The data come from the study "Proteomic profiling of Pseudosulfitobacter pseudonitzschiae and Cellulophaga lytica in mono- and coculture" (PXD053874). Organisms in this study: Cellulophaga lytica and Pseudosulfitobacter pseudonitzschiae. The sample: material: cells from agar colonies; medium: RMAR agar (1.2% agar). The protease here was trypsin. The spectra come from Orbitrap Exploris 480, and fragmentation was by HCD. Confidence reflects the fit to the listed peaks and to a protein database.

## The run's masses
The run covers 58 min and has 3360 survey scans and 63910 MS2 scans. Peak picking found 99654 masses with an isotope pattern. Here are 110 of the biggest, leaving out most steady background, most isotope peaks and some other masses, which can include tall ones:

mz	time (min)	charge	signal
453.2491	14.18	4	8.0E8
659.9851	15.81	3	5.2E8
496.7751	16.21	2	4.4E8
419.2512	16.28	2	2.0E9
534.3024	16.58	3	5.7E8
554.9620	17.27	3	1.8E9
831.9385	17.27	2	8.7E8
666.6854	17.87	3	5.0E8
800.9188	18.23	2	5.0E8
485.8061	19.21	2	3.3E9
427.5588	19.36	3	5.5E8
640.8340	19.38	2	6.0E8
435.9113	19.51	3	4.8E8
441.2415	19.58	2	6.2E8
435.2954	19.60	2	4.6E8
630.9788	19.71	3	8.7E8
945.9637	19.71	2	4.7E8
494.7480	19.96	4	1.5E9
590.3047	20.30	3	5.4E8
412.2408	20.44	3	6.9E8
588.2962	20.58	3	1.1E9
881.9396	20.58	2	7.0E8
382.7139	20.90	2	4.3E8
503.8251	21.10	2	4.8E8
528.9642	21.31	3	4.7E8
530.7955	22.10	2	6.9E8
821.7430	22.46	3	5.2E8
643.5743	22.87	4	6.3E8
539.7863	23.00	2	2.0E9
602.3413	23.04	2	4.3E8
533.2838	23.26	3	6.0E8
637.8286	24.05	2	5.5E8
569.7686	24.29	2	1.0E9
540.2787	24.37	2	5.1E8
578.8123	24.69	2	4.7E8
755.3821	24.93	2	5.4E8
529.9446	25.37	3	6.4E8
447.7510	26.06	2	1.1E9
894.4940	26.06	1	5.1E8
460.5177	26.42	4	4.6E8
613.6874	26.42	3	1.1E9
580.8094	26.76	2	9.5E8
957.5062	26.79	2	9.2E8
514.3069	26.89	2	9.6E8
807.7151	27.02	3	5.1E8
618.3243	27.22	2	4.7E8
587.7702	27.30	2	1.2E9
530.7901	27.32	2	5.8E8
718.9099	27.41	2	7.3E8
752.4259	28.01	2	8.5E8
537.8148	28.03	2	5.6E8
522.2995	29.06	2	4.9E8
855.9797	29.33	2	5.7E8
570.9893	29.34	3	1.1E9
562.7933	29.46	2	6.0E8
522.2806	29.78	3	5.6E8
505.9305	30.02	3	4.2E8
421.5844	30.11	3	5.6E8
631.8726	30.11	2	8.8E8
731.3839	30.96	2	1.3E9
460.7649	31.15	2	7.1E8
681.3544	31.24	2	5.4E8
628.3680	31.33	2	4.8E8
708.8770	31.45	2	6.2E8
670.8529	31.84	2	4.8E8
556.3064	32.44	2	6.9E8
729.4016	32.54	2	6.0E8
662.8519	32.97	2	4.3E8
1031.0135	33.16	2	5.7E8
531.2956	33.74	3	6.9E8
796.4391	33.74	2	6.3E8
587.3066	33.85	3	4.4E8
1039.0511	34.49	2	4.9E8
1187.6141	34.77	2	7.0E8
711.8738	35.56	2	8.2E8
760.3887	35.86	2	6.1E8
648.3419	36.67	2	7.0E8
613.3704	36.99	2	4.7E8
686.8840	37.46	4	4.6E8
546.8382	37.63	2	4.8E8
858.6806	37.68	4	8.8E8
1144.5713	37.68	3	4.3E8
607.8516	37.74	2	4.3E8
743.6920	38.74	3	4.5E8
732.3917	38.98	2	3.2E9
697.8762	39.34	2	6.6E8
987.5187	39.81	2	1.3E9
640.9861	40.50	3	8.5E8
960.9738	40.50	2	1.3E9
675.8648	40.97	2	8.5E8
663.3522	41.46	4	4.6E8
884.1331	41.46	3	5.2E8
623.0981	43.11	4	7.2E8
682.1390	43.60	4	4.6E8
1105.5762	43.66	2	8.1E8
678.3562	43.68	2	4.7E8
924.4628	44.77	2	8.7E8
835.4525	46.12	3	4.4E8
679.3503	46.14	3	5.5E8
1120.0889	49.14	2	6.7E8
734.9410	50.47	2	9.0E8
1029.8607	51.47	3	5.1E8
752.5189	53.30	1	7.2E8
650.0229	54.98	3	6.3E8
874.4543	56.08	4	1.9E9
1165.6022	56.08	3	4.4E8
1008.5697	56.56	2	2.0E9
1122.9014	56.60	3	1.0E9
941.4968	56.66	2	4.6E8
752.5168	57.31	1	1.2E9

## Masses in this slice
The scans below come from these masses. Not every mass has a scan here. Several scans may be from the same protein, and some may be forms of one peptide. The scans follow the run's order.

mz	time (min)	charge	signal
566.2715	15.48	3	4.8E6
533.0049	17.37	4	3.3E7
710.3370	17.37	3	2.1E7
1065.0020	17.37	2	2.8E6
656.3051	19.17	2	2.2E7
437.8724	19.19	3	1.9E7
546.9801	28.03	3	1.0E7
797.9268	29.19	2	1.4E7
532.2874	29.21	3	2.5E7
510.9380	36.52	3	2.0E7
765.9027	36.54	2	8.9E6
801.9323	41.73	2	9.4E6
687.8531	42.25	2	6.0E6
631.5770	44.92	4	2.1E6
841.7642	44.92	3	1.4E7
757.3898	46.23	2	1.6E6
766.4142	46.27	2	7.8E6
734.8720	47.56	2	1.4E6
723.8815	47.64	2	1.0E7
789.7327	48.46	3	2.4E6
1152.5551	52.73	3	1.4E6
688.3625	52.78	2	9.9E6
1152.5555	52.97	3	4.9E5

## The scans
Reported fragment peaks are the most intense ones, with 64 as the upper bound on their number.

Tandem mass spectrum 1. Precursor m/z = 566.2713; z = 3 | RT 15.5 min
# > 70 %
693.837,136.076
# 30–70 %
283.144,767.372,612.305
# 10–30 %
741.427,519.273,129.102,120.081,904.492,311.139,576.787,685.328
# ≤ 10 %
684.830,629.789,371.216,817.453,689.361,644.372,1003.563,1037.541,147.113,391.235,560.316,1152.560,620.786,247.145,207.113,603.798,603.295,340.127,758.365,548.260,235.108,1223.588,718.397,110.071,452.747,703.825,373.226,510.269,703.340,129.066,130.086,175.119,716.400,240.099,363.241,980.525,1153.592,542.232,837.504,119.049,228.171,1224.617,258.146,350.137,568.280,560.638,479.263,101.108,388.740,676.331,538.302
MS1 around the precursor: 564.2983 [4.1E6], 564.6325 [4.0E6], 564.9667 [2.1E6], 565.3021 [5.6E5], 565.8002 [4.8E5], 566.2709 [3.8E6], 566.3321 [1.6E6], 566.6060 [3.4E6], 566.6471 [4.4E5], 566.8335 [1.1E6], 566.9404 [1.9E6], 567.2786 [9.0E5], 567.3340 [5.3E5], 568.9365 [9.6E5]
Explained peaks: y1 +K 147.11 | y4 +RQE 560.32 | y5 +E 689.36 | y6 +K 817.45 | y7 +Y 980.53 | y8 +G 1037.54 | y8^2+ 519.27 | y9 +D 1152.56 | y9^2+ 576.79 | y10^2+ +A 612.31 | y11^2+ +Y 693.84 | y12^2+ +F 767.37 | b2 +YF 311.14 | y1-H2O 129.10 | y1-NH3 130.09 | y2-H2O 258.15 | y8-H2O^2+ 510.27 | y10-H2O^2+ 603.30 | y10-NH3^2+ 603.80 | y11-H2O^2+ 684.83 | y11-NH3^2+ 685.33 | y12-H2O^2+ 758.37 | a2 283.14 | internal-YA-CO 207.11 | internal-YA 235.11 | internal-YAD 350.14 | Imm-K 101.11 | Imm-F 120.08 | Imm-Y 136.08
Candidates, best first: {"YFYADGYKERQEK": "99%"}
Apparently also in the isolation window: KVYPPTSALR/2 at m/z 566.33, with y1 175.12 | b2 228.17 | b3 391.24 | y6 644.37 | y7 741.43 | y8 904.49 | y9 1003.56

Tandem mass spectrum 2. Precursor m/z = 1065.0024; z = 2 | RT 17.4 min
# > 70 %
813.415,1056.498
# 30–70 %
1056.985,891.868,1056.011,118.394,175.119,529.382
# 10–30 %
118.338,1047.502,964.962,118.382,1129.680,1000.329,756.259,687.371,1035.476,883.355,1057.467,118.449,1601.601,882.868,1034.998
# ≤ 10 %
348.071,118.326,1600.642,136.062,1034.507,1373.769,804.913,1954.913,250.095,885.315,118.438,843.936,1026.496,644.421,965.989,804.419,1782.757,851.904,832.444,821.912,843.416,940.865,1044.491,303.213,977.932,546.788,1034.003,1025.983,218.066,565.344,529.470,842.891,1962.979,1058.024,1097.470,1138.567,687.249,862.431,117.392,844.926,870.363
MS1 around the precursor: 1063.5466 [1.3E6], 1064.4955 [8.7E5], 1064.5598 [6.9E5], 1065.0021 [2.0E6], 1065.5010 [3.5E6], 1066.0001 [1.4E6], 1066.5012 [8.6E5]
Explained peaks: y1 +R 175.12 | y2 +K 303.21 | y4 +II 529.38 | y5 +D 644.42 | y9 1129.68 | y9^2+ 565.34 | y11^2+ +ED 687.37 | y13^2+ +HD 813.42 | y16^2+ +MGD 964.96 | b7 756.26 | b8 +E 885.32 | b9 +D 1000.33 | b14 1600.64 | b17 +IIK 1954.91 | b17^2+ 977.93 | y13-H2O^2+ 804.42 | y13-NH3^2+ 804.91 | y14-NH3^2+ 862.43 | precursor-H2O^2+ 1056.01 | precursor-NH3^2+ 1056.50
Candidates, best first: {"AEMGDHDEDISREDIIKR": "99%"}

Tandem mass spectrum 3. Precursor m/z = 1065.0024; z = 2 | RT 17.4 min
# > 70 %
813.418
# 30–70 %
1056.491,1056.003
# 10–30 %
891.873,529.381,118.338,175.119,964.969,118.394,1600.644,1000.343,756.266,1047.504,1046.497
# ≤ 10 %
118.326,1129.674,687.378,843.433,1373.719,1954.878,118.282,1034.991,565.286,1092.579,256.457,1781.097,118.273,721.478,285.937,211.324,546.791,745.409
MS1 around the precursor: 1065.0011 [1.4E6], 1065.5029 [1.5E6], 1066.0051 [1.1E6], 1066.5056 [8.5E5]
The same precursor as scan 2 and at about the same time. The peaks in common include scan 2's b14, b17, y1, y4, y9, y11^2+, y13^2+ and y16^2+.
Explained peaks: y1 +R 175.12 | y4 +IIK 529.38 | y9 1129.67 | y11 +ED 1373.72 | y11^2+ 687.38 | y13^2+ +HD 813.42 | y16^2+ +MGD 964.97 | b7 756.27 | b9 +ED 1000.34 | b14 1600.64 | b17 +IIK 1954.88 | precursor-H2O^2+ 1056.00 | precursor-NH3^2+ 1056.49
Candidates, best first: {"AEMGDHDEDISREDIIKR": "90%"}

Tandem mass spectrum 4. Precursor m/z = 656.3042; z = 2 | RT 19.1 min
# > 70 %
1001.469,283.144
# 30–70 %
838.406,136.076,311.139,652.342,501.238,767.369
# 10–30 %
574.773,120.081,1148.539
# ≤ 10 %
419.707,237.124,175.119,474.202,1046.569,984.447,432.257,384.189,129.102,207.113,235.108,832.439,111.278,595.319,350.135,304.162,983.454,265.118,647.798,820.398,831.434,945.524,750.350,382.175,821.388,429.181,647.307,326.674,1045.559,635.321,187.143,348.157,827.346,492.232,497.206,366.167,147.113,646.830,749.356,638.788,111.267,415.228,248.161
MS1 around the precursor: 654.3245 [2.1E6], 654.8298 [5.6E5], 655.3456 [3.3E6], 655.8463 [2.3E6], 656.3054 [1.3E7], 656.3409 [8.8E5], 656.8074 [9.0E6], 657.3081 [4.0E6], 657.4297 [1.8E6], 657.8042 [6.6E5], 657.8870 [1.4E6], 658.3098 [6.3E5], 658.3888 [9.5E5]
Compared with scan 1, this peptide measures about 385.20 Da lighter. The peaks in common include scan 1's b2. Shifted by that mass: scan 1's y4 to 175.12 (y1 here), y5 to 304.16 (y2 here), y6 to 432.26 (y3 here), y7 to 595.32 (y4 here), y8 to 652.34 (y5 here).
Explained peaks: y1 +R 175.12 | y2 +E 304.16 | y3 +K 432.26 | y4 +Y 595.32 | y5 +G 652.34 | y5^2+ 326.67 | y6 +D 767.37 | y6^2+ 384.19 | y7 +A 838.41 | y7^2+ 419.71 | y8 +Y 1001.47 | y8^2+ 501.24 | y9 +F 1148.54 | y9^2+ 574.77 | b2 +YF 311.14 | b3 +Y 474.20 | y3-NH3 415.23 | y5-NH3 635.32 | y6-H2O 749.36 | y6-NH3 750.35 | y7-H2O 820.40 | y8-H2O 983.45 | y8-NH3 984.45 | y8-H2O^2+ 492.23 | a2 283.14 | precursor-NH3^2+ 647.80 | internal-YA-CO 207.11 | internal-YA 235.11 | internal-YAD 350.14 | internal-FYA 382.18 | internal-FYAD 497.21 | Imm-F 120.08 | Imm-Y 136.08
Candidates, best first: {"YFYADGYKER": "99%"}

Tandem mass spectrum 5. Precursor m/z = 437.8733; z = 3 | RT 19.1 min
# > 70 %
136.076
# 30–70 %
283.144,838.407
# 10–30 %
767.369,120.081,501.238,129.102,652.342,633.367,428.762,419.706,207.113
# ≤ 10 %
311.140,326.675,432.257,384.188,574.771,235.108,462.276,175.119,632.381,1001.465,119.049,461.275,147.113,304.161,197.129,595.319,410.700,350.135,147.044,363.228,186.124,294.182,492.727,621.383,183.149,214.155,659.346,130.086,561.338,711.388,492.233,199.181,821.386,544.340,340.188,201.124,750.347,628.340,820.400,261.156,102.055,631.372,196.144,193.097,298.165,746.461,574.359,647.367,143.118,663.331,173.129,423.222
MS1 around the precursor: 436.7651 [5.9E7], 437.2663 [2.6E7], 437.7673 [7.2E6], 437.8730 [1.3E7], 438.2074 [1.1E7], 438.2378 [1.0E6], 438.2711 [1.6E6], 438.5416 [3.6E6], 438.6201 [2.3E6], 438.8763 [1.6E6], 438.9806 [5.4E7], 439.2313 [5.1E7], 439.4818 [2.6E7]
Same neutral mass as scan 4, in a different charge state and at about the same time. Recurring here: that scan's y5^2+, y6, y6^2+, y7, y7^2+, y8, y8^2+ and y9^2+.
Explained peaks: y1 +R 175.12 | y2 +E 304.16 | y3 +K 432.26 | y4 +Y 595.32 | y4^2+ 298.17 | y5 +G 652.34 | y5^2+ 326.68 | y6 +D 767.37 | y6^2+ 384.19 | y7 +A 838.41 | y7^2+ 419.71 | y8 +Y 1001.47 | y8^2+ 501.24 | y9^2+ +F 574.77 | b2 +YF 311.14 | y6-NH3 750.35 | y7-H2O 820.40 | y7-NH3 821.39 | y7-H2O^2+ 410.70 | y8-H2O^2+ 492.23 | y8-NH3^2+ 492.73 | a2 283.14 | internal-YA-CO 207.11 | internal-YA 235.11 | internal-YAD 350.14 | Imm-E 102.06 | Imm-F 120.08 | Imm-Y 136.08
Candidates, best first: {"YFYADGYKER": "99%"}

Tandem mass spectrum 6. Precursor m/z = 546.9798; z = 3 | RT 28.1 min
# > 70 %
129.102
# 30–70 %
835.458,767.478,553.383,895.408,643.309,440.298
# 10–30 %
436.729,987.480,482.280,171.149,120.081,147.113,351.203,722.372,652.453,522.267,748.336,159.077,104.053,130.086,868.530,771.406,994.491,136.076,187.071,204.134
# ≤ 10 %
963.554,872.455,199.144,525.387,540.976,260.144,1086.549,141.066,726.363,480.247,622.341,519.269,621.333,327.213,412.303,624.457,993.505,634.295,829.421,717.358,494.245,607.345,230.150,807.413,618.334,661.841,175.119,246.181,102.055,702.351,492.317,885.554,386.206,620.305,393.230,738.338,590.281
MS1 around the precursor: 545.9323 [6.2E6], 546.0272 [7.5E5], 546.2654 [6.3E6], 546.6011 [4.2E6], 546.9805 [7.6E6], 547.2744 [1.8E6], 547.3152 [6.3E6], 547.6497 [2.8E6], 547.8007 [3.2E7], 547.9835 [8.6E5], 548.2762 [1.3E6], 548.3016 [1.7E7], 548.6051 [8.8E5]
Explained peaks: y1 +K 147.11 | y2 +G 204.13 | y3 +F 351.20 | y4 +E 480.25 | y5 +Y 643.31 | y6 +K 771.41 | y6^2+ 386.21 | y7 +T 872.46 | y7^2+ 436.73 | y8 +D 987.48 | y8^2+ 494.25 | y9 +V 1086.55 | b3 +RGL 327.21 | b4 +I 440.30 | b5 +L 553.38 | b6 +V 652.45 | b7 +D 767.48 | b8 +T 868.53 | y1-H2O 129.10 | y1-NH3 130.09 | a4 412.30 | a5 525.39 | a6 624.46 | precursor-H2O^3+ 540.98 | internal-TK 230.15 | Imm-E 102.06 | Imm-F 120.08 | Imm-Y 136.08
Candidates, best first: {"RGLILVDTKYEFGK": "99%"}
Apparently also in the isolation window: MKLDDVFVK/2 at m/z 547.80, with y2 246.18 | b2 260.14 | y4 492.32 | y5 607.35 | b6 702.35 | y6 722.37 | y7 835.46 | y8 963.55

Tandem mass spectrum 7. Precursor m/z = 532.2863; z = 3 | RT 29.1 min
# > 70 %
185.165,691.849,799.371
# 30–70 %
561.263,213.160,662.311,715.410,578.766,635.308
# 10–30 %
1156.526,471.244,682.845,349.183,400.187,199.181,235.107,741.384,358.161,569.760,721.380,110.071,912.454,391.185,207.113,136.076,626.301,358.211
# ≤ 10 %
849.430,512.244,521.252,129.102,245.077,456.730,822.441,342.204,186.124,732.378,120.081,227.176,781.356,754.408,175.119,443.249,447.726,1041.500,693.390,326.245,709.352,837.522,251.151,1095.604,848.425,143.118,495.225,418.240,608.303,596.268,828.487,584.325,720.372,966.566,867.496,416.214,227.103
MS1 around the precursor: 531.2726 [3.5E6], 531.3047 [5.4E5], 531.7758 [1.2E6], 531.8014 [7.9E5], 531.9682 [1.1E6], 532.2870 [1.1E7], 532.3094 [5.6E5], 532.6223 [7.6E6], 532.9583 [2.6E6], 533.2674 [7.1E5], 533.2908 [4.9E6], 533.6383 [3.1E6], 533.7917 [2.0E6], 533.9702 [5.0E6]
Explained peaks: y1 +R 175.12 | y3 +SS 349.18 | y5 +PD 561.26 | y6 +T 662.31 | y7 +H 799.37 | y7^2+ 400.19 | y8 +I 912.45 | y8^2+ 456.73 | y9 +E 1041.50 | y9^2+ 521.25 | y10 +D 1156.53 | y10^2+ 578.77 | y11^2+ +I 635.31 | y12^2+ +L 691.85 | y13^2+ +V 741.38 | b2 +IV 213.16 | b3 +L 326.25 | y7-H2O 781.36 | y7-H2O^2+ 391.19 | y8-H2O^2+ 447.73 | y9-H2O^2+ 512.24 | y10-H2O^2+ 569.76 | y11-H2O^2+ 626.30 | y12-H2O^2+ 682.85 | y13-H2O^2+ 732.38 | a2 185.17 | internal-LI-CO 199.18 | internal-LI 227.18 | internal-DE 245.08 | internal-IH 251.15 | internal-LID 342.20 | internal-IDE 358.16 | internal-LIDE 471.24 | Imm-H 110.07
Candidates, best first: {"IVLIDEIHTPDSSR": "99%"}

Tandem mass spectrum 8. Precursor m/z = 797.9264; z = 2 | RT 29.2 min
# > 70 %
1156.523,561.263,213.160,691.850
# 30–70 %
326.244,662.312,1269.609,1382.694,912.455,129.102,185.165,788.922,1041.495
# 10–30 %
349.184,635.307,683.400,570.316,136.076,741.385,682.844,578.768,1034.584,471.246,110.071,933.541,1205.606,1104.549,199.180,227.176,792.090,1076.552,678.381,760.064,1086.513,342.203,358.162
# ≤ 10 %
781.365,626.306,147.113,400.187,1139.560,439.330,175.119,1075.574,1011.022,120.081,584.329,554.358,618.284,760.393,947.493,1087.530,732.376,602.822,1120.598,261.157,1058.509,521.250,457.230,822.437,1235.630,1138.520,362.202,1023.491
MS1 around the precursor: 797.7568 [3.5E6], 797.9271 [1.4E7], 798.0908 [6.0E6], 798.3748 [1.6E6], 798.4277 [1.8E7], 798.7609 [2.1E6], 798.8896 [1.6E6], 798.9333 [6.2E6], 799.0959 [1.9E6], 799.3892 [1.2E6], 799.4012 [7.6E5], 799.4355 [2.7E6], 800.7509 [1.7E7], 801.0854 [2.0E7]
Same neutral mass as scan 7, in a different charge state and at about the same time. Shared peaks include scan 7's y8, y9, y9^2+, y10, y10^2+, y11^2+, y12^2+ and y13^2+.
Explained peaks: y1 +R 175.12 | y3 +SS 349.18 | y5 +PD 561.26 | y6 +T 662.31 | y7^2+ +H 400.19 | y8 +I 912.46 | y9 +E 1041.50 | y9^2+ 521.25 | y10 +D 1156.52 | y10^2+ 578.77 | y11 +I 1269.61 | y11^2+ 635.31 | y12 +L 1382.69 | y12^2+ 691.85 | y13^2+ +V 741.39 | b2 +IV 213.16 | b3 +L 326.24 | b4 +I 439.33 | b5 +D 554.36 | b6 +E 683.40 | b8 +IH 933.54 | b9 +T 1034.58 | y7-H2O 781.37 | y9-H2O 1023.49 | y10-H2O 1138.52 | y11-H2O^2+ 626.31 | y12-H2O^2+ 682.84 | y13-H2O^2+ 732.38 | a2 185.17 | precursor-H2O^2+ 788.92 | internal-LI-CO 199.18 | internal-LI 227.18 | internal-LID 342.20 | internal-IDE 358.16 | internal-LIDE 471.25 | Imm-H 110.07
Candidates, best first: {"IVLIDEIHTPDSSR": "99%"}

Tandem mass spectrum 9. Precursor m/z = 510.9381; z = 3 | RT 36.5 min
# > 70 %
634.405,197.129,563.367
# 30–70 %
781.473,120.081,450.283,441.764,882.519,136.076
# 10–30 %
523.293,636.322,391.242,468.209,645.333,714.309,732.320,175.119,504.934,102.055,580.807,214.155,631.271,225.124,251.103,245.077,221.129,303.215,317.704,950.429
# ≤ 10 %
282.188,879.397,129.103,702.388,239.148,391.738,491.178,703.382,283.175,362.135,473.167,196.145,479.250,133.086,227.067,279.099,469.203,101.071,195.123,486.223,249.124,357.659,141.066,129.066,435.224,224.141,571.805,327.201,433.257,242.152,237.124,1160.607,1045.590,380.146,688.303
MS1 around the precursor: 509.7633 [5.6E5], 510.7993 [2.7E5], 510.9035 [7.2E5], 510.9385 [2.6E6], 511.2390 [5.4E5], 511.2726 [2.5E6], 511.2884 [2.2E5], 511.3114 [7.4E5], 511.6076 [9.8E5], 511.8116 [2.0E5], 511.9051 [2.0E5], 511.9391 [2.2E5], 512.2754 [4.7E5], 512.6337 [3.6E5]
Explained peaks: y1 +R 175.12 | y2 +K 303.22 | y3 +F 450.28 | y4 +L 563.37 | y4^2+ 282.19 | y5 +A 634.41 | y5^2+ 317.70 | y6 +F 781.47 | y6^2+ 391.24 | y7 +T 882.52 | y7^2+ 441.76 | y8 +Y 1045.59 | y8^2+ 523.29 | y9 +D 1160.61 | y9^2+ 580.81 | y10^2+ +E 645.33 | b2 +QL 242.15 | b4 +ED 486.22 | y3-NH3 433.26 | y9-H2O^2+ 571.81 | y10-H2O^2+ 636.32 | b2-H2O 224.14 | b2-NH3 225.12 | b4-H2O 468.21 | b5-H2O 631.27 | b6-H2O 732.32 | b7-H2O 879.40 | b8-H2O 950.43 | a1 101.07 | a2 214.16 | precursor-H2O^3+ 504.93 | internal-TF-CO 221.13 | internal-ED-H2O 227.07 | internal-ED 245.08 | internal-TF 249.12 | internal-DY-CO 251.10 | internal-DY 279.10 | internal-DYT-H2O 362.14 | internal-DYT 380.15 | Imm-E 102.06 | Imm-F 120.08 | Imm-Y 136.08
Candidates, best first: {"QLEDYTFALFKR": "99%"}

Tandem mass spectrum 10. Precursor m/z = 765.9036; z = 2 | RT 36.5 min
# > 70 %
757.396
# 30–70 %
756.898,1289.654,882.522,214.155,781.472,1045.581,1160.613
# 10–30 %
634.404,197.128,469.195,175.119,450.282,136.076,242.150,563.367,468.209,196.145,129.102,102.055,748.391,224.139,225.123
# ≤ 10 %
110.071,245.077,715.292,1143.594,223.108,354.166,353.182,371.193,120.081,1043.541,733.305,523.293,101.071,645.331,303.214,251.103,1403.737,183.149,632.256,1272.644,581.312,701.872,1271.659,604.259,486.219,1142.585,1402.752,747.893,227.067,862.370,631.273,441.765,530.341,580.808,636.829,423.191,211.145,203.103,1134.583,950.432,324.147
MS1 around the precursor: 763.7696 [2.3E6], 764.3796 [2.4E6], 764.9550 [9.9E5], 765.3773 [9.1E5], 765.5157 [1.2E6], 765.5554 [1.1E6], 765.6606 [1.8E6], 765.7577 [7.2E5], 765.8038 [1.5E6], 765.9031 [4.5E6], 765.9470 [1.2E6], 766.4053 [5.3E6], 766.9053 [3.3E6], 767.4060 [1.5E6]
Same neutral mass as scan 9, at another charge and at about the same time. Recurring here: scan 9's y6, y7, y7^2+, y8, y8^2+, y9, y9^2+ and y10^2+.
Explained peaks: y1 +R 175.12 | y2 +K 303.21 | y3 +F 450.28 | y4 +L 563.37 | y5 +A 634.40 | y6 +F 781.47 | y7 +T 882.52 | y7^2+ 441.77 | y8 +Y 1045.58 | y8^2+ 523.29 | y9 +D 1160.61 | y9^2+ 580.81 | y10 +E 1289.65 | y10^2+ 645.33 | y11^2+ +L 701.87 | b2 +QL 242.15 | b3 +E 371.19 | b4 +D 486.22 | y9-NH3 1143.59 | b2-H2O 224.14 | b2-NH3 225.12 | b3-H2O 353.18 | b3-NH3 354.17 | b4-H2O 468.21 | b4-NH3 469.20 | b5-H2O 631.27 | b5-NH3 632.26 | b6-NH3 733.31 | b8-H2O 950.43 | a1 101.07 | a2 214.16 | precursor-H2O^2+ 756.90 | internal-ED-H2O 227.07 | internal-ED 245.08 | Imm-E 102.06 | Imm-F 120.08 | Imm-Y 136.08 | precursor-H2O^2+ 13C 757.40
Candidates, best first: {"QLEDYTFALFKR": "99%"}

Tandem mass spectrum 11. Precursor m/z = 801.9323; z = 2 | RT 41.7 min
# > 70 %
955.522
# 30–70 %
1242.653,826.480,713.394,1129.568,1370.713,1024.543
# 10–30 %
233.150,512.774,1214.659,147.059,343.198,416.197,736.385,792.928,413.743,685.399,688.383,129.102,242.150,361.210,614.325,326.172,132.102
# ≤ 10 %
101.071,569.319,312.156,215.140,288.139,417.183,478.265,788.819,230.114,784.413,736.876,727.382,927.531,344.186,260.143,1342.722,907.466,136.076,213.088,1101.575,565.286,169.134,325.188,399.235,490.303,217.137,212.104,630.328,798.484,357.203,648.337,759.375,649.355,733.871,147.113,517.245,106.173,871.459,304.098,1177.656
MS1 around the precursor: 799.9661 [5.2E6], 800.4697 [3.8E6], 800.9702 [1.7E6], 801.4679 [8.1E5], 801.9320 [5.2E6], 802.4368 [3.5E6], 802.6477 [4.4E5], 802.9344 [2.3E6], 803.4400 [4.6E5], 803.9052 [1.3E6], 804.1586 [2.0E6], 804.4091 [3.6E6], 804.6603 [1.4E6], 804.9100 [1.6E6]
Explained peaks: y1 +L 132.10 | y2 +T 233.15 | y3 +Q 361.21 | y5 +C[+71.0371]L 648.34 | b3 +RIE 399.24 | b5 +TN 614.33 | b6 +V 713.39 | b6^2+ 357.20 | b7 +L 826.48 | b7^2+ 413.74 | b8 +E 955.52 | b8^2+ 478.27 | b9 +C[+71.0371] 1129.57 | b9^2+ 565.29 | b10 +L 1242.65 | b11 +Q 1370.71 | b12^2+ +T 736.39 | y2-H2O 215.14 | y3-H2O 343.20 | y3-NH3 344.19 | y5-H2O 630.33 | y6-H2O 759.38 | b12-H2O^2+ 727.38 | a6 685.40 | a7 798.48 | a8 927.53 | a9 1101.58 | a10 1214.66 | a11 1342.72 | precursor-H2O^2+ 792.93 | internal-QT-H2O 212.10 | internal-QT 230.11 | internal-LQ 242.15 | internal-C[+71.0371]L-CO 260.14 | internal-C[+71.0371]L 288.14 | internal-EC[+71.0371] 304.10 | internal-C[+71.0371]LQ 416.20 | internal-LEC[+71.0371] 417.18 | internal-C[+71.0371]LQT 517.25 | Imm-Q 101.07
Candidates, best first: {"RIETNVLEC[+71.0371]LQTL": "90%"}

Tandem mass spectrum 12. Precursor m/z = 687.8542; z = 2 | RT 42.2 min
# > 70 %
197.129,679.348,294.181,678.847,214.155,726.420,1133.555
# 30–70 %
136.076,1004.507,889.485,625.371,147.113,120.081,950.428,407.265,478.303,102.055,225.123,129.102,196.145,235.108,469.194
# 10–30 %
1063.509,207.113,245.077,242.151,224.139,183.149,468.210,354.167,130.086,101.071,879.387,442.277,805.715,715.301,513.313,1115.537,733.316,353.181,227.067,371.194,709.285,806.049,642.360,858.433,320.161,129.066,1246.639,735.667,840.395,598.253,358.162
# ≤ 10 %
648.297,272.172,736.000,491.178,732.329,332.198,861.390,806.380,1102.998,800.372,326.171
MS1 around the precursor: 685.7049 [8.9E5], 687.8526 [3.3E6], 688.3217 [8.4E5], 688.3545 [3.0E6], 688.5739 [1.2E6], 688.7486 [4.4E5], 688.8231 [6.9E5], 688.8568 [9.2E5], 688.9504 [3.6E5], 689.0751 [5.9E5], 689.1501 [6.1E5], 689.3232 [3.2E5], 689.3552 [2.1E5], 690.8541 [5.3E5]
Against scan 9, this peptide measures about 156.10 Da lighter. Recurring here: scan 9's b2. Shifted by that mass: that scan's y2 to 147.11 (y1 here), y3 to 294.18 (y2 here), y4 to 407.27 (y3 here), y5 to 478.30 (y4 here), y6 to 625.37 (y5 here).
Explained peaks: y1 +K 147.11 | y2 +F 294.18 | y3 +L 407.27 | y4 +A 478.30 | y5 +F 625.37 | y6 +T 726.42 | y7 +Y 889.49 | y8 +D 1004.51 | y9 +E 1133.56 | y10 +L 1246.64 | b2 +QL 242.15 | b3 +E 371.19 | y1-H2O 129.10 | y1-NH3 130.09 | y9-H2O 1115.54 | b2-H2O 224.14 | b2-NH3 225.12 | b3-H2O 353.18 | b3-NH3 354.17 | b4-H2O 468.21 | b4-NH3 469.19 | b7-H2O 879.39 | b8-H2O 950.43 | b9-H2O 1063.51 | a1 101.07 | a2 214.16 | precursor-H2O^2+ 678.85 | internal-ED-H2O 227.07 | internal-ED 245.08 | internal-TFA 320.16 | internal-FAL 332.20 | internal-LED 358.16 | Imm-E 102.06 | Imm-F 120.08 | Imm-Y 136.08 | precursor-H2O^2+ 13C 679.35
Candidates, best first: {"QLEDYTFALFK": "99%"}

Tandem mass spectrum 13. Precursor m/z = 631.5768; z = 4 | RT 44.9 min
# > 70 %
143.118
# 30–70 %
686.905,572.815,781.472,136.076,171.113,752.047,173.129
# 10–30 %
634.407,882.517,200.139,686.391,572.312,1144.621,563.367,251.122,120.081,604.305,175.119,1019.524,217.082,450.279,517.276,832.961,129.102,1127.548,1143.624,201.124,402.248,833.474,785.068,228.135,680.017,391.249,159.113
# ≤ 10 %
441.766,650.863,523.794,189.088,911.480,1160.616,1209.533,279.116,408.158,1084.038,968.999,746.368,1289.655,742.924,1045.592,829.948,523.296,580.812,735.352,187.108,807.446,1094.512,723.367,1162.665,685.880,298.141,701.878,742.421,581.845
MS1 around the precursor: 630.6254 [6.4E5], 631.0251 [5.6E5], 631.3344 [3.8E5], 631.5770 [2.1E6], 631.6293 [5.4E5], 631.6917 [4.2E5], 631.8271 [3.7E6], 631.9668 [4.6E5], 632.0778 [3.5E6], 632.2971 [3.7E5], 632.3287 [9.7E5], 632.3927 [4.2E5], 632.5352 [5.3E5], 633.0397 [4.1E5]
Relative to scan 10, the neutral mass is about 992.49 Da heavier. Recurring here: that scan's y7, y7^2+, y8, y8^2+, y9, y9^2+, y10 and y11^2+.
Explained peaks: y1 +R 175.12 | y3 +FK 450.28 | y4 +L 563.37 | y5 +A 634.41 | y6 +F 781.47 | y7 +T 882.52 | y7^2+ 441.77 | y8 +Y 1045.59 | y8^2+ 523.30 | y9 +D 1160.62 | y9^2+ 580.81 | y10 +E 1289.66 | y11^2+ +L 701.88 | y13^2+ +KQ 829.95 | y14^2+ +Y 911.48 | y15^2+ +D 969.00 | y16^2+ +T 1019.52 | y16^3+ 680.02 | y17^2+ +E 1084.04 | y18^2+ +S 1127.55 | y18^3+ 752.05 | y19^3+ +V 785.07 | b2 +GI 171.11 | a2 143.12 | internal-VS-CO 159.11 | internal-VS 187.11 | internal-SE-CO 189.09 | internal-SE 217.08 | Imm-F 120.08 | Imm-Y 136.08 | y8^2+ 13C 523.79
Candidates, best first: {"GIVSETDYKQLEDYTFALFKR": "99%"}

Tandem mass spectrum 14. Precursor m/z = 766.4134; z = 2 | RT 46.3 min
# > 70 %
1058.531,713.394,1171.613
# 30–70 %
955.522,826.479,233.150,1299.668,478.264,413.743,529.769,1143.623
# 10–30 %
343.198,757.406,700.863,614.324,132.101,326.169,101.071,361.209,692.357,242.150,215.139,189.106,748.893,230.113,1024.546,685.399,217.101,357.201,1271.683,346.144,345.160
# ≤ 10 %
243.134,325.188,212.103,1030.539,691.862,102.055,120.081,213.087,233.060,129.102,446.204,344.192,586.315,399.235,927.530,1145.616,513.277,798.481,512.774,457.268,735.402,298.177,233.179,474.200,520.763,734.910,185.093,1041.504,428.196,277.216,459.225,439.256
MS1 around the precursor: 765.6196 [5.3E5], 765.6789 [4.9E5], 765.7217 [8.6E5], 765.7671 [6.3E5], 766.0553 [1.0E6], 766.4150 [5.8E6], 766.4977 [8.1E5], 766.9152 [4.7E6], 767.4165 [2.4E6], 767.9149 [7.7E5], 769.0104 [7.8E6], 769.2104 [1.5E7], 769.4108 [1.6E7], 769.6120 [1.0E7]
Relative to scan 11, this peptide measures about 71.04 Da lighter. The peaks in common include that scan's b6^2+, b7, b7^2+, b8, b8^2+, y1, y2 and y3. Shifted by that mass, divided by the ion's charge: that scan's b9 to 1058.53, b9^2+ to 529.77, b10 to 1171.61, b11 to 1299.67, b12^2+ to 700.86.
Explained peaks: y1 +L 132.10 | y2 +T 233.15 | y3 +Q 361.21 | b3 +RIE 399.24 | b5 +TN 614.32 | b6 +V 713.39 | b6^2+ 357.20 | b7 +L 826.48 | b7^2+ 413.74 | b8 +E 955.52 | b8^2+ 478.26 | b9 +C 1058.53 | b9^2+ 529.77 | b10 +L 1171.61 | b10^2+ 586.32 | b11 +Q 1299.67 | b12^2+ +T 700.86 | y2-H2O 215.14 | y3-H2O 343.20 | y4-NH3 457.27 | b9-NH3 1041.50 | b9-H2O^2+ 520.76 | b12-H2O^2+ 691.86 | b12-NH3^2+ 692.36 | a6 685.40 | a7 798.48 | a8 927.53 | a9 1030.54 | a10 1143.62 | a11 1271.68 | precursor-H2O^2+ 757.41 | internal-CL-CO 189.11 | internal-QT-H2O 212.10 | internal-CL 217.10 | internal-QT 230.11 | internal-EC 233.06 | internal-LQ 242.15 | internal-IE 243.13 | internal-CLQ 345.16 | internal-LEC 346.14 | internal-CLQT 446.20 | internal-LECL 459.23 | internal-ECLQ 474.20 | Imm-Q 101.07 | Imm-E 102.06
Candidates, best first: {"RIETNVLECLQTL": "90%"}

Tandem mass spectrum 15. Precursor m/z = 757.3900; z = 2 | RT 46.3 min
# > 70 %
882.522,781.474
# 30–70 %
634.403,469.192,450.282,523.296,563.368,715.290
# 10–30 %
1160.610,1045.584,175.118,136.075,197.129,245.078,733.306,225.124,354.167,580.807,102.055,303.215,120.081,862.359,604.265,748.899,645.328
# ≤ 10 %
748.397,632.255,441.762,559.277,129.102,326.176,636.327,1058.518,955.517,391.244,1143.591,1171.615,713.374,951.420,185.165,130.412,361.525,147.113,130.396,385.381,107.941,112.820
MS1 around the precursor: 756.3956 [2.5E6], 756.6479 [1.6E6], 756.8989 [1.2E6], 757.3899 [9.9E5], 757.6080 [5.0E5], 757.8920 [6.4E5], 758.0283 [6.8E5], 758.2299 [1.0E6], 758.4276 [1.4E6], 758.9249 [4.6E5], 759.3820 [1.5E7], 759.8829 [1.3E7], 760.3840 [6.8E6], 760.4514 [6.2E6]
Compared with scan 9, this peptide measures about 17.03 Da lighter. Shared peaks include that scan's y6^2+, y7, y7^2+, y8, y8^2+, y9, y9^2+ and y10^2+. Moved by the same mass: scan 9's b2 to 225.12, b4 to 469.19.
Explained peaks: y1 +R 175.12 | y2 +K 303.22 | y3 +F 450.28 | y4 +L 563.37 | y5 +A 634.40 | y6 +F 781.47 | y6^2+ 391.24 | y7 +T 882.52 | y7^2+ 441.76 | y8 +Y 1045.58 | y8^2+ 523.30 | y9 +D 1160.61 | y9^2+ 580.81 | y10^2+ +E 645.33 | b2 +(-17.03)-QL 225.12 | b3 +E 354.17 | b4 +D 469.19 | b5 +Y 632.26 | b6 +T 733.31 | b8 +FA 951.42 | y9-NH3 1143.59 | y10-H2O^2+ 636.33 | b6-H2O 715.29 | b7-H2O 862.36 | a2 197.13 | a3 326.18 | a5 604.27 | internal-ED 245.08 | Imm-E 102.06 | Imm-F 120.08 | Imm-Y 136.08
Candidates, best first: {"(-17.03)-QLEDYTFALFKR": "99%"}

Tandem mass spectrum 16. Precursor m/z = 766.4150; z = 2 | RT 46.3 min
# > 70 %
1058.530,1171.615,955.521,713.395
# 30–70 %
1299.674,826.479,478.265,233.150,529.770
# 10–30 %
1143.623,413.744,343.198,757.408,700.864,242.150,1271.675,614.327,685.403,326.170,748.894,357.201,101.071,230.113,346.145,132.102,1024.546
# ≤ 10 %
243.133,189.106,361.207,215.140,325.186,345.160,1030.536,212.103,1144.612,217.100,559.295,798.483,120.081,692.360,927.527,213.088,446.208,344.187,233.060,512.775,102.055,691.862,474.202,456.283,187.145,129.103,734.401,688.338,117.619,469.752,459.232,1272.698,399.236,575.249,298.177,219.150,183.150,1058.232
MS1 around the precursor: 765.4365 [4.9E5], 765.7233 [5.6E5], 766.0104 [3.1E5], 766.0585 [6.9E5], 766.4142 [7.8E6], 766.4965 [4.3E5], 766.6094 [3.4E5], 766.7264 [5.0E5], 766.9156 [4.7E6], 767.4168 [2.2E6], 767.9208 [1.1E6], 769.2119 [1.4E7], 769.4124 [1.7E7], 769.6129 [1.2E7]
Same precursor as scan 14 and at about the same time. Recurring here: that scan's b9, b9^2+, b10, b11, b12^2+, y1, y2 and y3.
Explained peaks: y1 +L 132.10 | y2 +T 233.15 | y3 +Q 361.21 | b3 +RIE 399.24 | b5 +TN 614.33 | b6 +V 713.40 | b6^2+ 357.20 | b7 +L 826.48 | b7^2+ 413.74 | b8 +E 955.52 | b8^2+ 478.27 | b9 +C 1058.53 | b9^2+ 529.77 | b10 +L 1171.62 | b11 +Q 1299.67 | b12^2+ +T 700.86 | y2-H2O 215.14 | y3-H2O 343.20 | y4-H2O 456.28 | y5-H2O 559.30 | y6-H2O 688.34 | b8-NH3^2+ 469.75 | b12-H2O^2+ 691.86 | a6 685.40 | a7 798.48 | a8 927.53 | a9 1030.54 | a10 1143.62 | a11 1271.68 | precursor-H2O^2+ 757.41 | internal-CL-CO 189.11 | internal-QT-H2O 212.10 | internal-CL 217.10 | internal-QT 230.11 | internal-EC 233.06 | internal-LQ 242.15 | internal-IE 243.13 | internal-CLQ 345.16 | internal-LEC 346.15 | internal-CLQT 446.21 | internal-ECLQ 474.20 | Imm-Q 101.07 | Imm-E 102.06 | b12-H2O^2+ 13C 692.36
Candidates, best first: {"RIETNVLECLQTL": "90%"}

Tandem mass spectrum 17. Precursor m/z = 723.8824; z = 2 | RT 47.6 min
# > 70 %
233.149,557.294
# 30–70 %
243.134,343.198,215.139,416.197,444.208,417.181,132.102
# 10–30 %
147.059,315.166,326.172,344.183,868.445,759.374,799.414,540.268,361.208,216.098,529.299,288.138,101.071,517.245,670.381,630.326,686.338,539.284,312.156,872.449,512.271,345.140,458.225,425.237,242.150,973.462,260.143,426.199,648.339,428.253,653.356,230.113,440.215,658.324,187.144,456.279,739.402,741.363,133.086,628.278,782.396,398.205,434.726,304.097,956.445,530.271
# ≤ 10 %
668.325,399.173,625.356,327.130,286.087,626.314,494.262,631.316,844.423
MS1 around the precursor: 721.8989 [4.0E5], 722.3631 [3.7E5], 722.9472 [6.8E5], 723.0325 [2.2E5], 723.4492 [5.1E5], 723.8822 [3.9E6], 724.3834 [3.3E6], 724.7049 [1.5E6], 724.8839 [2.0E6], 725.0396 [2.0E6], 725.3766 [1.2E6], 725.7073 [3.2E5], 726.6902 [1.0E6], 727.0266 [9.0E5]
Compared with scan 11, the neutral mass is about 156.10 Da lighter. The peaks in common include that scan's y1, y2, y3 and y5. Moved by the same mass: scan 11's b3 to 243.13 (b2 here), b5 to 458.23 (b4 here), b6 to 557.29 (b5 here), b7 to 670.38 (b6 here), b8 to 799.41 (b7 here).
Explained peaks: y1 +L 132.10 | y2 +T 233.15 | y3 +Q 361.21 | y5 +C[+71.0371]L 648.34 | b2 +IE 243.13 | b3 +T 344.18 | b4 +N 458.23 | b5 +V 557.29 | b6 +L 670.38 | b7 +E 799.41 | b8 +C[+71.0371] 973.46 | y3-H2O 343.20 | y4-H2O 456.28 | y5-H2O 630.33 | y5-NH3 631.32 | y6-H2O 759.37 | y7-H2O 872.45 | b3-H2O 326.17 | b4-H2O 440.22 | b5-H2O 539.28 | b5-NH3 540.27 | b6-NH3 653.36 | b7-NH3 782.40 | b8-NH3 956.45 | a2 215.14 | a5 529.30 | internal-TN 216.10 | internal-QT 230.11 | internal-LQ 242.15 | internal-C[+71.0371]L-CO 260.14 | internal-EC[+71.0371]-H2O 286.09 | internal-C[+71.0371]L 288.14 | internal-EC[+71.0371] 304.10 | internal-TNV 315.17 | internal-ETN-H2O 327.13 | internal-ETN 345.14 | internal-LEC[+71.0371]-H2O 399.17 | internal-C[+71.0371]LQ 416.20 | internal-LEC[+71.0371] 417.18 | internal-TNVL 428.25 | internal-ETNV 444.21 | internal-C[+71.0371]LQT 517.25 | Imm-Q 101.07
Candidates, best first: {"IETNVLEC[+71.0371]LQTL": "90%"}

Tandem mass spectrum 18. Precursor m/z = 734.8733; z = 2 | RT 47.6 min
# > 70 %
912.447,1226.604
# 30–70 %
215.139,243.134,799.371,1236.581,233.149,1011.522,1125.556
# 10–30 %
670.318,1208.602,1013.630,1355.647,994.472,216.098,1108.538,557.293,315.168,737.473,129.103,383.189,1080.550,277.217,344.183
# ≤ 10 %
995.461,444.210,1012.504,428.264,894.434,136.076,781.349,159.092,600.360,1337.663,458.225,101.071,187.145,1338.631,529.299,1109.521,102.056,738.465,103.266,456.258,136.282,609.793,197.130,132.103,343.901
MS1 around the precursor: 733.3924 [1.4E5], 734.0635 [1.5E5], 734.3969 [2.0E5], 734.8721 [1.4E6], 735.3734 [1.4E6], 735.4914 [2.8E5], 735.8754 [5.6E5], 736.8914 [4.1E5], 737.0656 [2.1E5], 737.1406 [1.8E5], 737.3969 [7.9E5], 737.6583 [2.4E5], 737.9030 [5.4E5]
Explained peaks: y1 +L 132.10 | y2 +T 233.15 | y6 799.37 | y7 +L 912.45 | y8 +V 1011.52 | y9 +N 1125.56 | y10 +T 1226.60 | y11 +E 1355.65 | b2 +IE 243.13 | b3 +T 344.18 | b4 +N 458.23 | b5 +V 557.29 | b8 +LE[+21.9819]C[+71.0371] 995.46 | b9 +L 1108.54 | b10 +Q 1236.58 | b11 +T 1337.66 | y6-H2O 781.35 | y7-H2O 894.43 | y8-NH3 994.47 | y10-H2O 1208.60 | y11-NH3 1338.63 | a2 215.14 | a5 529.30 | internal-TN 216.10 | internal-TNV 315.17 | internal-ETNV 444.21 | Imm-Q 101.07 | Imm-E 102.06
Candidates, best first: {"IETNVLEC(+71.04)LQTL and a sodium ion in place of a proton (+21.982 Da), position not fixed by the fragments": "40%", "other": "60%"}

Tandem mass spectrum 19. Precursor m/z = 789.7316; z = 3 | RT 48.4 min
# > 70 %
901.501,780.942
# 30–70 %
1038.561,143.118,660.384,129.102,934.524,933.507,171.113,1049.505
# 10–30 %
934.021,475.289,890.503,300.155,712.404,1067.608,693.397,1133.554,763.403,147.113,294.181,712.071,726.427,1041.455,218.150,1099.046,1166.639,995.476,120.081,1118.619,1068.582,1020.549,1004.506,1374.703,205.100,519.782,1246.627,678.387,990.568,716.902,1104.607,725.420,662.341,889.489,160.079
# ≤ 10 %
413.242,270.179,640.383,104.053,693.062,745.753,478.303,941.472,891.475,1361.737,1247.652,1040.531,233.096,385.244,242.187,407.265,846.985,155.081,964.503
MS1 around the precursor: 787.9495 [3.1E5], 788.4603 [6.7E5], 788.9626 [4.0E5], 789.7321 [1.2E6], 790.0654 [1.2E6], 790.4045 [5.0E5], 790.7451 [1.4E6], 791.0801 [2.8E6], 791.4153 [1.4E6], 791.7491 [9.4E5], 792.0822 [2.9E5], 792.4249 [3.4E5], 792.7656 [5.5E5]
Compared with scan 13, this peptide measures about 156.11 Da lighter. Shared peaks include scan 13's b2. Shifted by that mass: that scan's y3 to 294.18 (y2 here), y4 to 407.27 (y3 here), y5 to 478.30 (y4 here), y7 to 726.43 (y6 here), y8 to 889.49 (y7 here).
Explained peaks: y1 +K 147.11 | y2 +F 294.18 | y3 +L 407.27 | y4 +A 478.30 | y6 +TF 726.43 | y7 +Y 889.49 | y8 +D 1004.51 | y9 +E 1133.55 | y10 +L 1246.63 | y11 +Q 1374.70 | y15^2+ 941.47 | y17^2+ +SE 1049.51 | y18^2+ +V 1099.05 | b2 +GI 171.11 | b3 +V 270.18 | y1-H2O 129.10 | a2 143.12 | a3 242.19 | Imm-F 120.08
Candidates, best first: {"GIVSETDYKQLEDYTFALFK": "99%"}

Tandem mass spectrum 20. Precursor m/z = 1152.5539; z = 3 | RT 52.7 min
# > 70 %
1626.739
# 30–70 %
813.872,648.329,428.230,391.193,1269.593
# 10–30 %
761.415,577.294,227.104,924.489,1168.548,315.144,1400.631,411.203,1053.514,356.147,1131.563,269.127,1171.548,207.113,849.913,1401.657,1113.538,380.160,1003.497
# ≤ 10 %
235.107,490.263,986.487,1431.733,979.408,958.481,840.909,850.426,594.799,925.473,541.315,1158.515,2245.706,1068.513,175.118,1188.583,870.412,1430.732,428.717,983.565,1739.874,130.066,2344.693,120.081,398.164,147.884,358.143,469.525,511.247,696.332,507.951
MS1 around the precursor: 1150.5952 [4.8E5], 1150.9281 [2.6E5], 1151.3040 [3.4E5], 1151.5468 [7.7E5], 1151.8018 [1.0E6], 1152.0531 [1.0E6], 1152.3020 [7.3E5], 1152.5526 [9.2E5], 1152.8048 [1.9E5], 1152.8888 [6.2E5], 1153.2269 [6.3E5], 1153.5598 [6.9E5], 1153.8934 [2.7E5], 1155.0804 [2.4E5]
Explained peaks: y1 +R 175.12 | y3 +SE 391.19 | y4 +V 490.26 | y5 +S 577.29 | y6 +A 648.33 | y7 +I 761.42 | y8 +Y 924.49 | y9 +E 1053.51 | y10 +D 1168.55 | y11 +T 1269.59 | y12 +M 1400.63 | y14 +PE 1626.74 | y14^2+ 813.87 | y15^2+ +L 870.41 | b2 +QW 315.14 | b3 +L 428.23 | b4 +I 541.32 | b8 1003.50 | b9 +Q 1131.56 | b10 +G 1188.58 | b3-NH3 411.20 | b8-NH3 986.49 | b9-H2O 1113.54 | b10-NH3 1171.55 | internal-PE 227.10 | internal-PEM 358.14 | Imm-F 120.08
Candidates, best first: {"QWLISNNFQGLEGQTLPEMTDEYIASVSER": "99%"}

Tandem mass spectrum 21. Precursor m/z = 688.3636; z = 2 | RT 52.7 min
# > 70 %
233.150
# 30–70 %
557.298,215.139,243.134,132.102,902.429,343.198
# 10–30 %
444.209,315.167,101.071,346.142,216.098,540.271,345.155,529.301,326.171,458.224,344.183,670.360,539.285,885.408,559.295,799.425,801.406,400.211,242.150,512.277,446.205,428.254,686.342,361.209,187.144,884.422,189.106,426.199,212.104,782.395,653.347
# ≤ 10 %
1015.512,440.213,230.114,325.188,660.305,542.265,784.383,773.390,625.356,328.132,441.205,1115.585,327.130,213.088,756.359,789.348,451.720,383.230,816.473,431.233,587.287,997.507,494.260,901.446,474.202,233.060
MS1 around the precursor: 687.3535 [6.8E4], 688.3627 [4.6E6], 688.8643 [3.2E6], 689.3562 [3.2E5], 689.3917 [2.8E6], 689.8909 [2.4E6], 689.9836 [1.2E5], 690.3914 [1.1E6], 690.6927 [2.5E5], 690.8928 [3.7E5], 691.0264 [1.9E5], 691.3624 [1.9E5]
Relative to scan 17, the neutral mass is about 71.04 Da lighter. Shared peaks include scan 17's b2, b3, b4, b5, b7, y1, y2 and y3. Shifted by that mass: that scan's b8 to 902.43.
Explained peaks: y1 +L 132.10 | y2 +T 233.15 | y3 +Q 361.21 | b2 +IE 243.13 | b3 +T 344.18 | b4 +N 458.22 | b5 +V 557.30 | b7 +LE 799.43 | b8 +C 902.43 | b9 +L 1015.51 | y3-H2O 343.20 | y5-H2O 559.30 | y10-H2O 1115.59 | b3-H2O 326.17 | b4-H2O 440.21 | b4-NH3 441.21 | b5-H2O 539.29 | b5-NH3 540.27 | b6-NH3 653.35 | b7-NH3 782.40 | b8-H2O 884.42 | b8-NH3 885.41 | b9-H2O 997.51 | a2 215.14 | a5 529.30 | internal-QT-H2O 212.10 | internal-TN 216.10 | internal-QT 230.11 | internal-EC 233.06 | internal-LQ 242.15 | internal-TNV 315.17 | internal-LEC-H2O 328.13 | internal-LEC 346.14 | internal-TNVL 428.25 | internal-ETNV 444.21 | internal-CLQT 446.21 | internal-ECLQ 474.20 | Imm-Q 101.07
Candidates, best first: {"IETNVLECLQTL": "90%"}

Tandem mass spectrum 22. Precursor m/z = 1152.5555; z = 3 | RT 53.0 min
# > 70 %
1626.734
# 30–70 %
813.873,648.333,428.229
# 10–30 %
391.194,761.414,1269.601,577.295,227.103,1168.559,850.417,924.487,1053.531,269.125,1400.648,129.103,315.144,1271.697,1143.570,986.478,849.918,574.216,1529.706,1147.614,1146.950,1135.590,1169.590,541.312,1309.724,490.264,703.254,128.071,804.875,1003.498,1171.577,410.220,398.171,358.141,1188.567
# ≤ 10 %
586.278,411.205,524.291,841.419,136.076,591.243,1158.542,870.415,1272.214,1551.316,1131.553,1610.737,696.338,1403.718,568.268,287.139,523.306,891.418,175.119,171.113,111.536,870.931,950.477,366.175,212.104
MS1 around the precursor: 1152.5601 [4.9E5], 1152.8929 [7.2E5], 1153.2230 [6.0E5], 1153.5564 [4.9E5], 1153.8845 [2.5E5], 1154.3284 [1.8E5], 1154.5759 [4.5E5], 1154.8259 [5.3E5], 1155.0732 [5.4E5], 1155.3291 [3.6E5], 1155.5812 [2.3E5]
The same precursor as scan 20 and at about the same time. The peaks in common include that scan's y8, y9, y10, y11, y12, y14, y14^2+ and y15^2+.
Explained peaks: y1 +R 175.12 | y3 +SE 391.19 | y4 +V 490.26 | y5 +S 577.30 | y6 +A 648.33 | y7 +I 761.41 | y8 +Y 924.49 | y9 +E 1053.53 | y10 +D 1168.56 | y11 +T 1269.60 | y12 +M 1400.65 | y13 +E 1529.71 | y14 +P 1626.73 | y14^2+ 813.87 | y15^2+ +L 870.42 | b2 +QW 315.14 | b3 +L 428.23 | b4 +I 541.31 | b8 1003.50 | b9 +Q 1131.55 | b10 +G 1188.57 | y2-NH3 287.14 | y14-H2O^2+ 804.88 | b3-H2O 410.22 | b3-NH3 411.21 | b4-H2O 523.31 | b4-NH3 524.29 | b8-NH3 986.48 | internal-GL 171.11 | internal-PE 227.10 | internal-PEM 358.14 | internal-PEMTD 574.22 | Imm-Y 136.08
Candidates, best first: {"QWLISNNFQGLEGQTLPEMTDEYIASVSER": "99%"}

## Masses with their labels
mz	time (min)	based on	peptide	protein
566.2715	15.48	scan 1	YFYADGYKERQEK	purC
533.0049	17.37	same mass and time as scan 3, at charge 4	AEMGDHDEDISREDIIKR	purC
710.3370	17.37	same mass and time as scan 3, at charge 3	AEMGDHDEDISREDIIKR	purC
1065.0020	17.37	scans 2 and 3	AEMGDHDEDISREDIIKR	purC
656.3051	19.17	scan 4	YFYADGYKER	purC
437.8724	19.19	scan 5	YFYADGYKER	purC
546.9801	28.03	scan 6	RGLILVDTKYEFGK	purC
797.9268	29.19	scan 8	IVLIDEIHTPDSSR	purC
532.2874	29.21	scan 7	IVLIDEIHTPDSSR	purC
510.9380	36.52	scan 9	QLEDYTFALFKR	purC
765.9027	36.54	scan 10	QLEDYTFALFKR	purC
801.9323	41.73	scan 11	RIETNVLEC[+71.0371]LQTL	purC
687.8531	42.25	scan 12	QLEDYTFALFK	purC
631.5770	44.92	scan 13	GIVSETDYKQLEDYTFALFKR	purC
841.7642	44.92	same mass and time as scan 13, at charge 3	GIVSETDYKQLEDYTFALFKR	purC
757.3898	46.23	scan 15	(-17.03)-QLEDYTFALFKR	purC
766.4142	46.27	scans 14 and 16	RIETNVLECLQTL	purC
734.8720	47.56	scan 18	IETNVLEC(+71.04)LQTL with a sodium ion in place of a proton (+21.982 Da); the site is not settled (only a guess)	purC, if the peptide is right
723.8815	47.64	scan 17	IETNVLEC[+71.0371]LQTL	purC
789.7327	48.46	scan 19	GIVSETDYKQLEDYTFALFK	purC
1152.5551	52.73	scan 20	QWLISNNFQGLEGQTLPEMTDEYIASVSER	purC
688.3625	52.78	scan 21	IETNVLECLQTL	purC
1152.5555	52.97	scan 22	QWLISNNFQGLEGQTLPEMTDEYIASVSER	purC

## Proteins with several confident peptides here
- Scans 1, 2, 3, 4, 5, 6, 7, 8, 9, 10, 11, 12, 13, 14, 15, 16, 17, 19, 20, 21 and 22: 12 peptides of Phosphoribosylaminoimidazole-succinocarboxamide synthase (purC, F0REJ8). These scans cover residues 146-184, 192-205, 211-237, 251-280 and 304-316 of its 316 residues. Scan 18 may belong here too.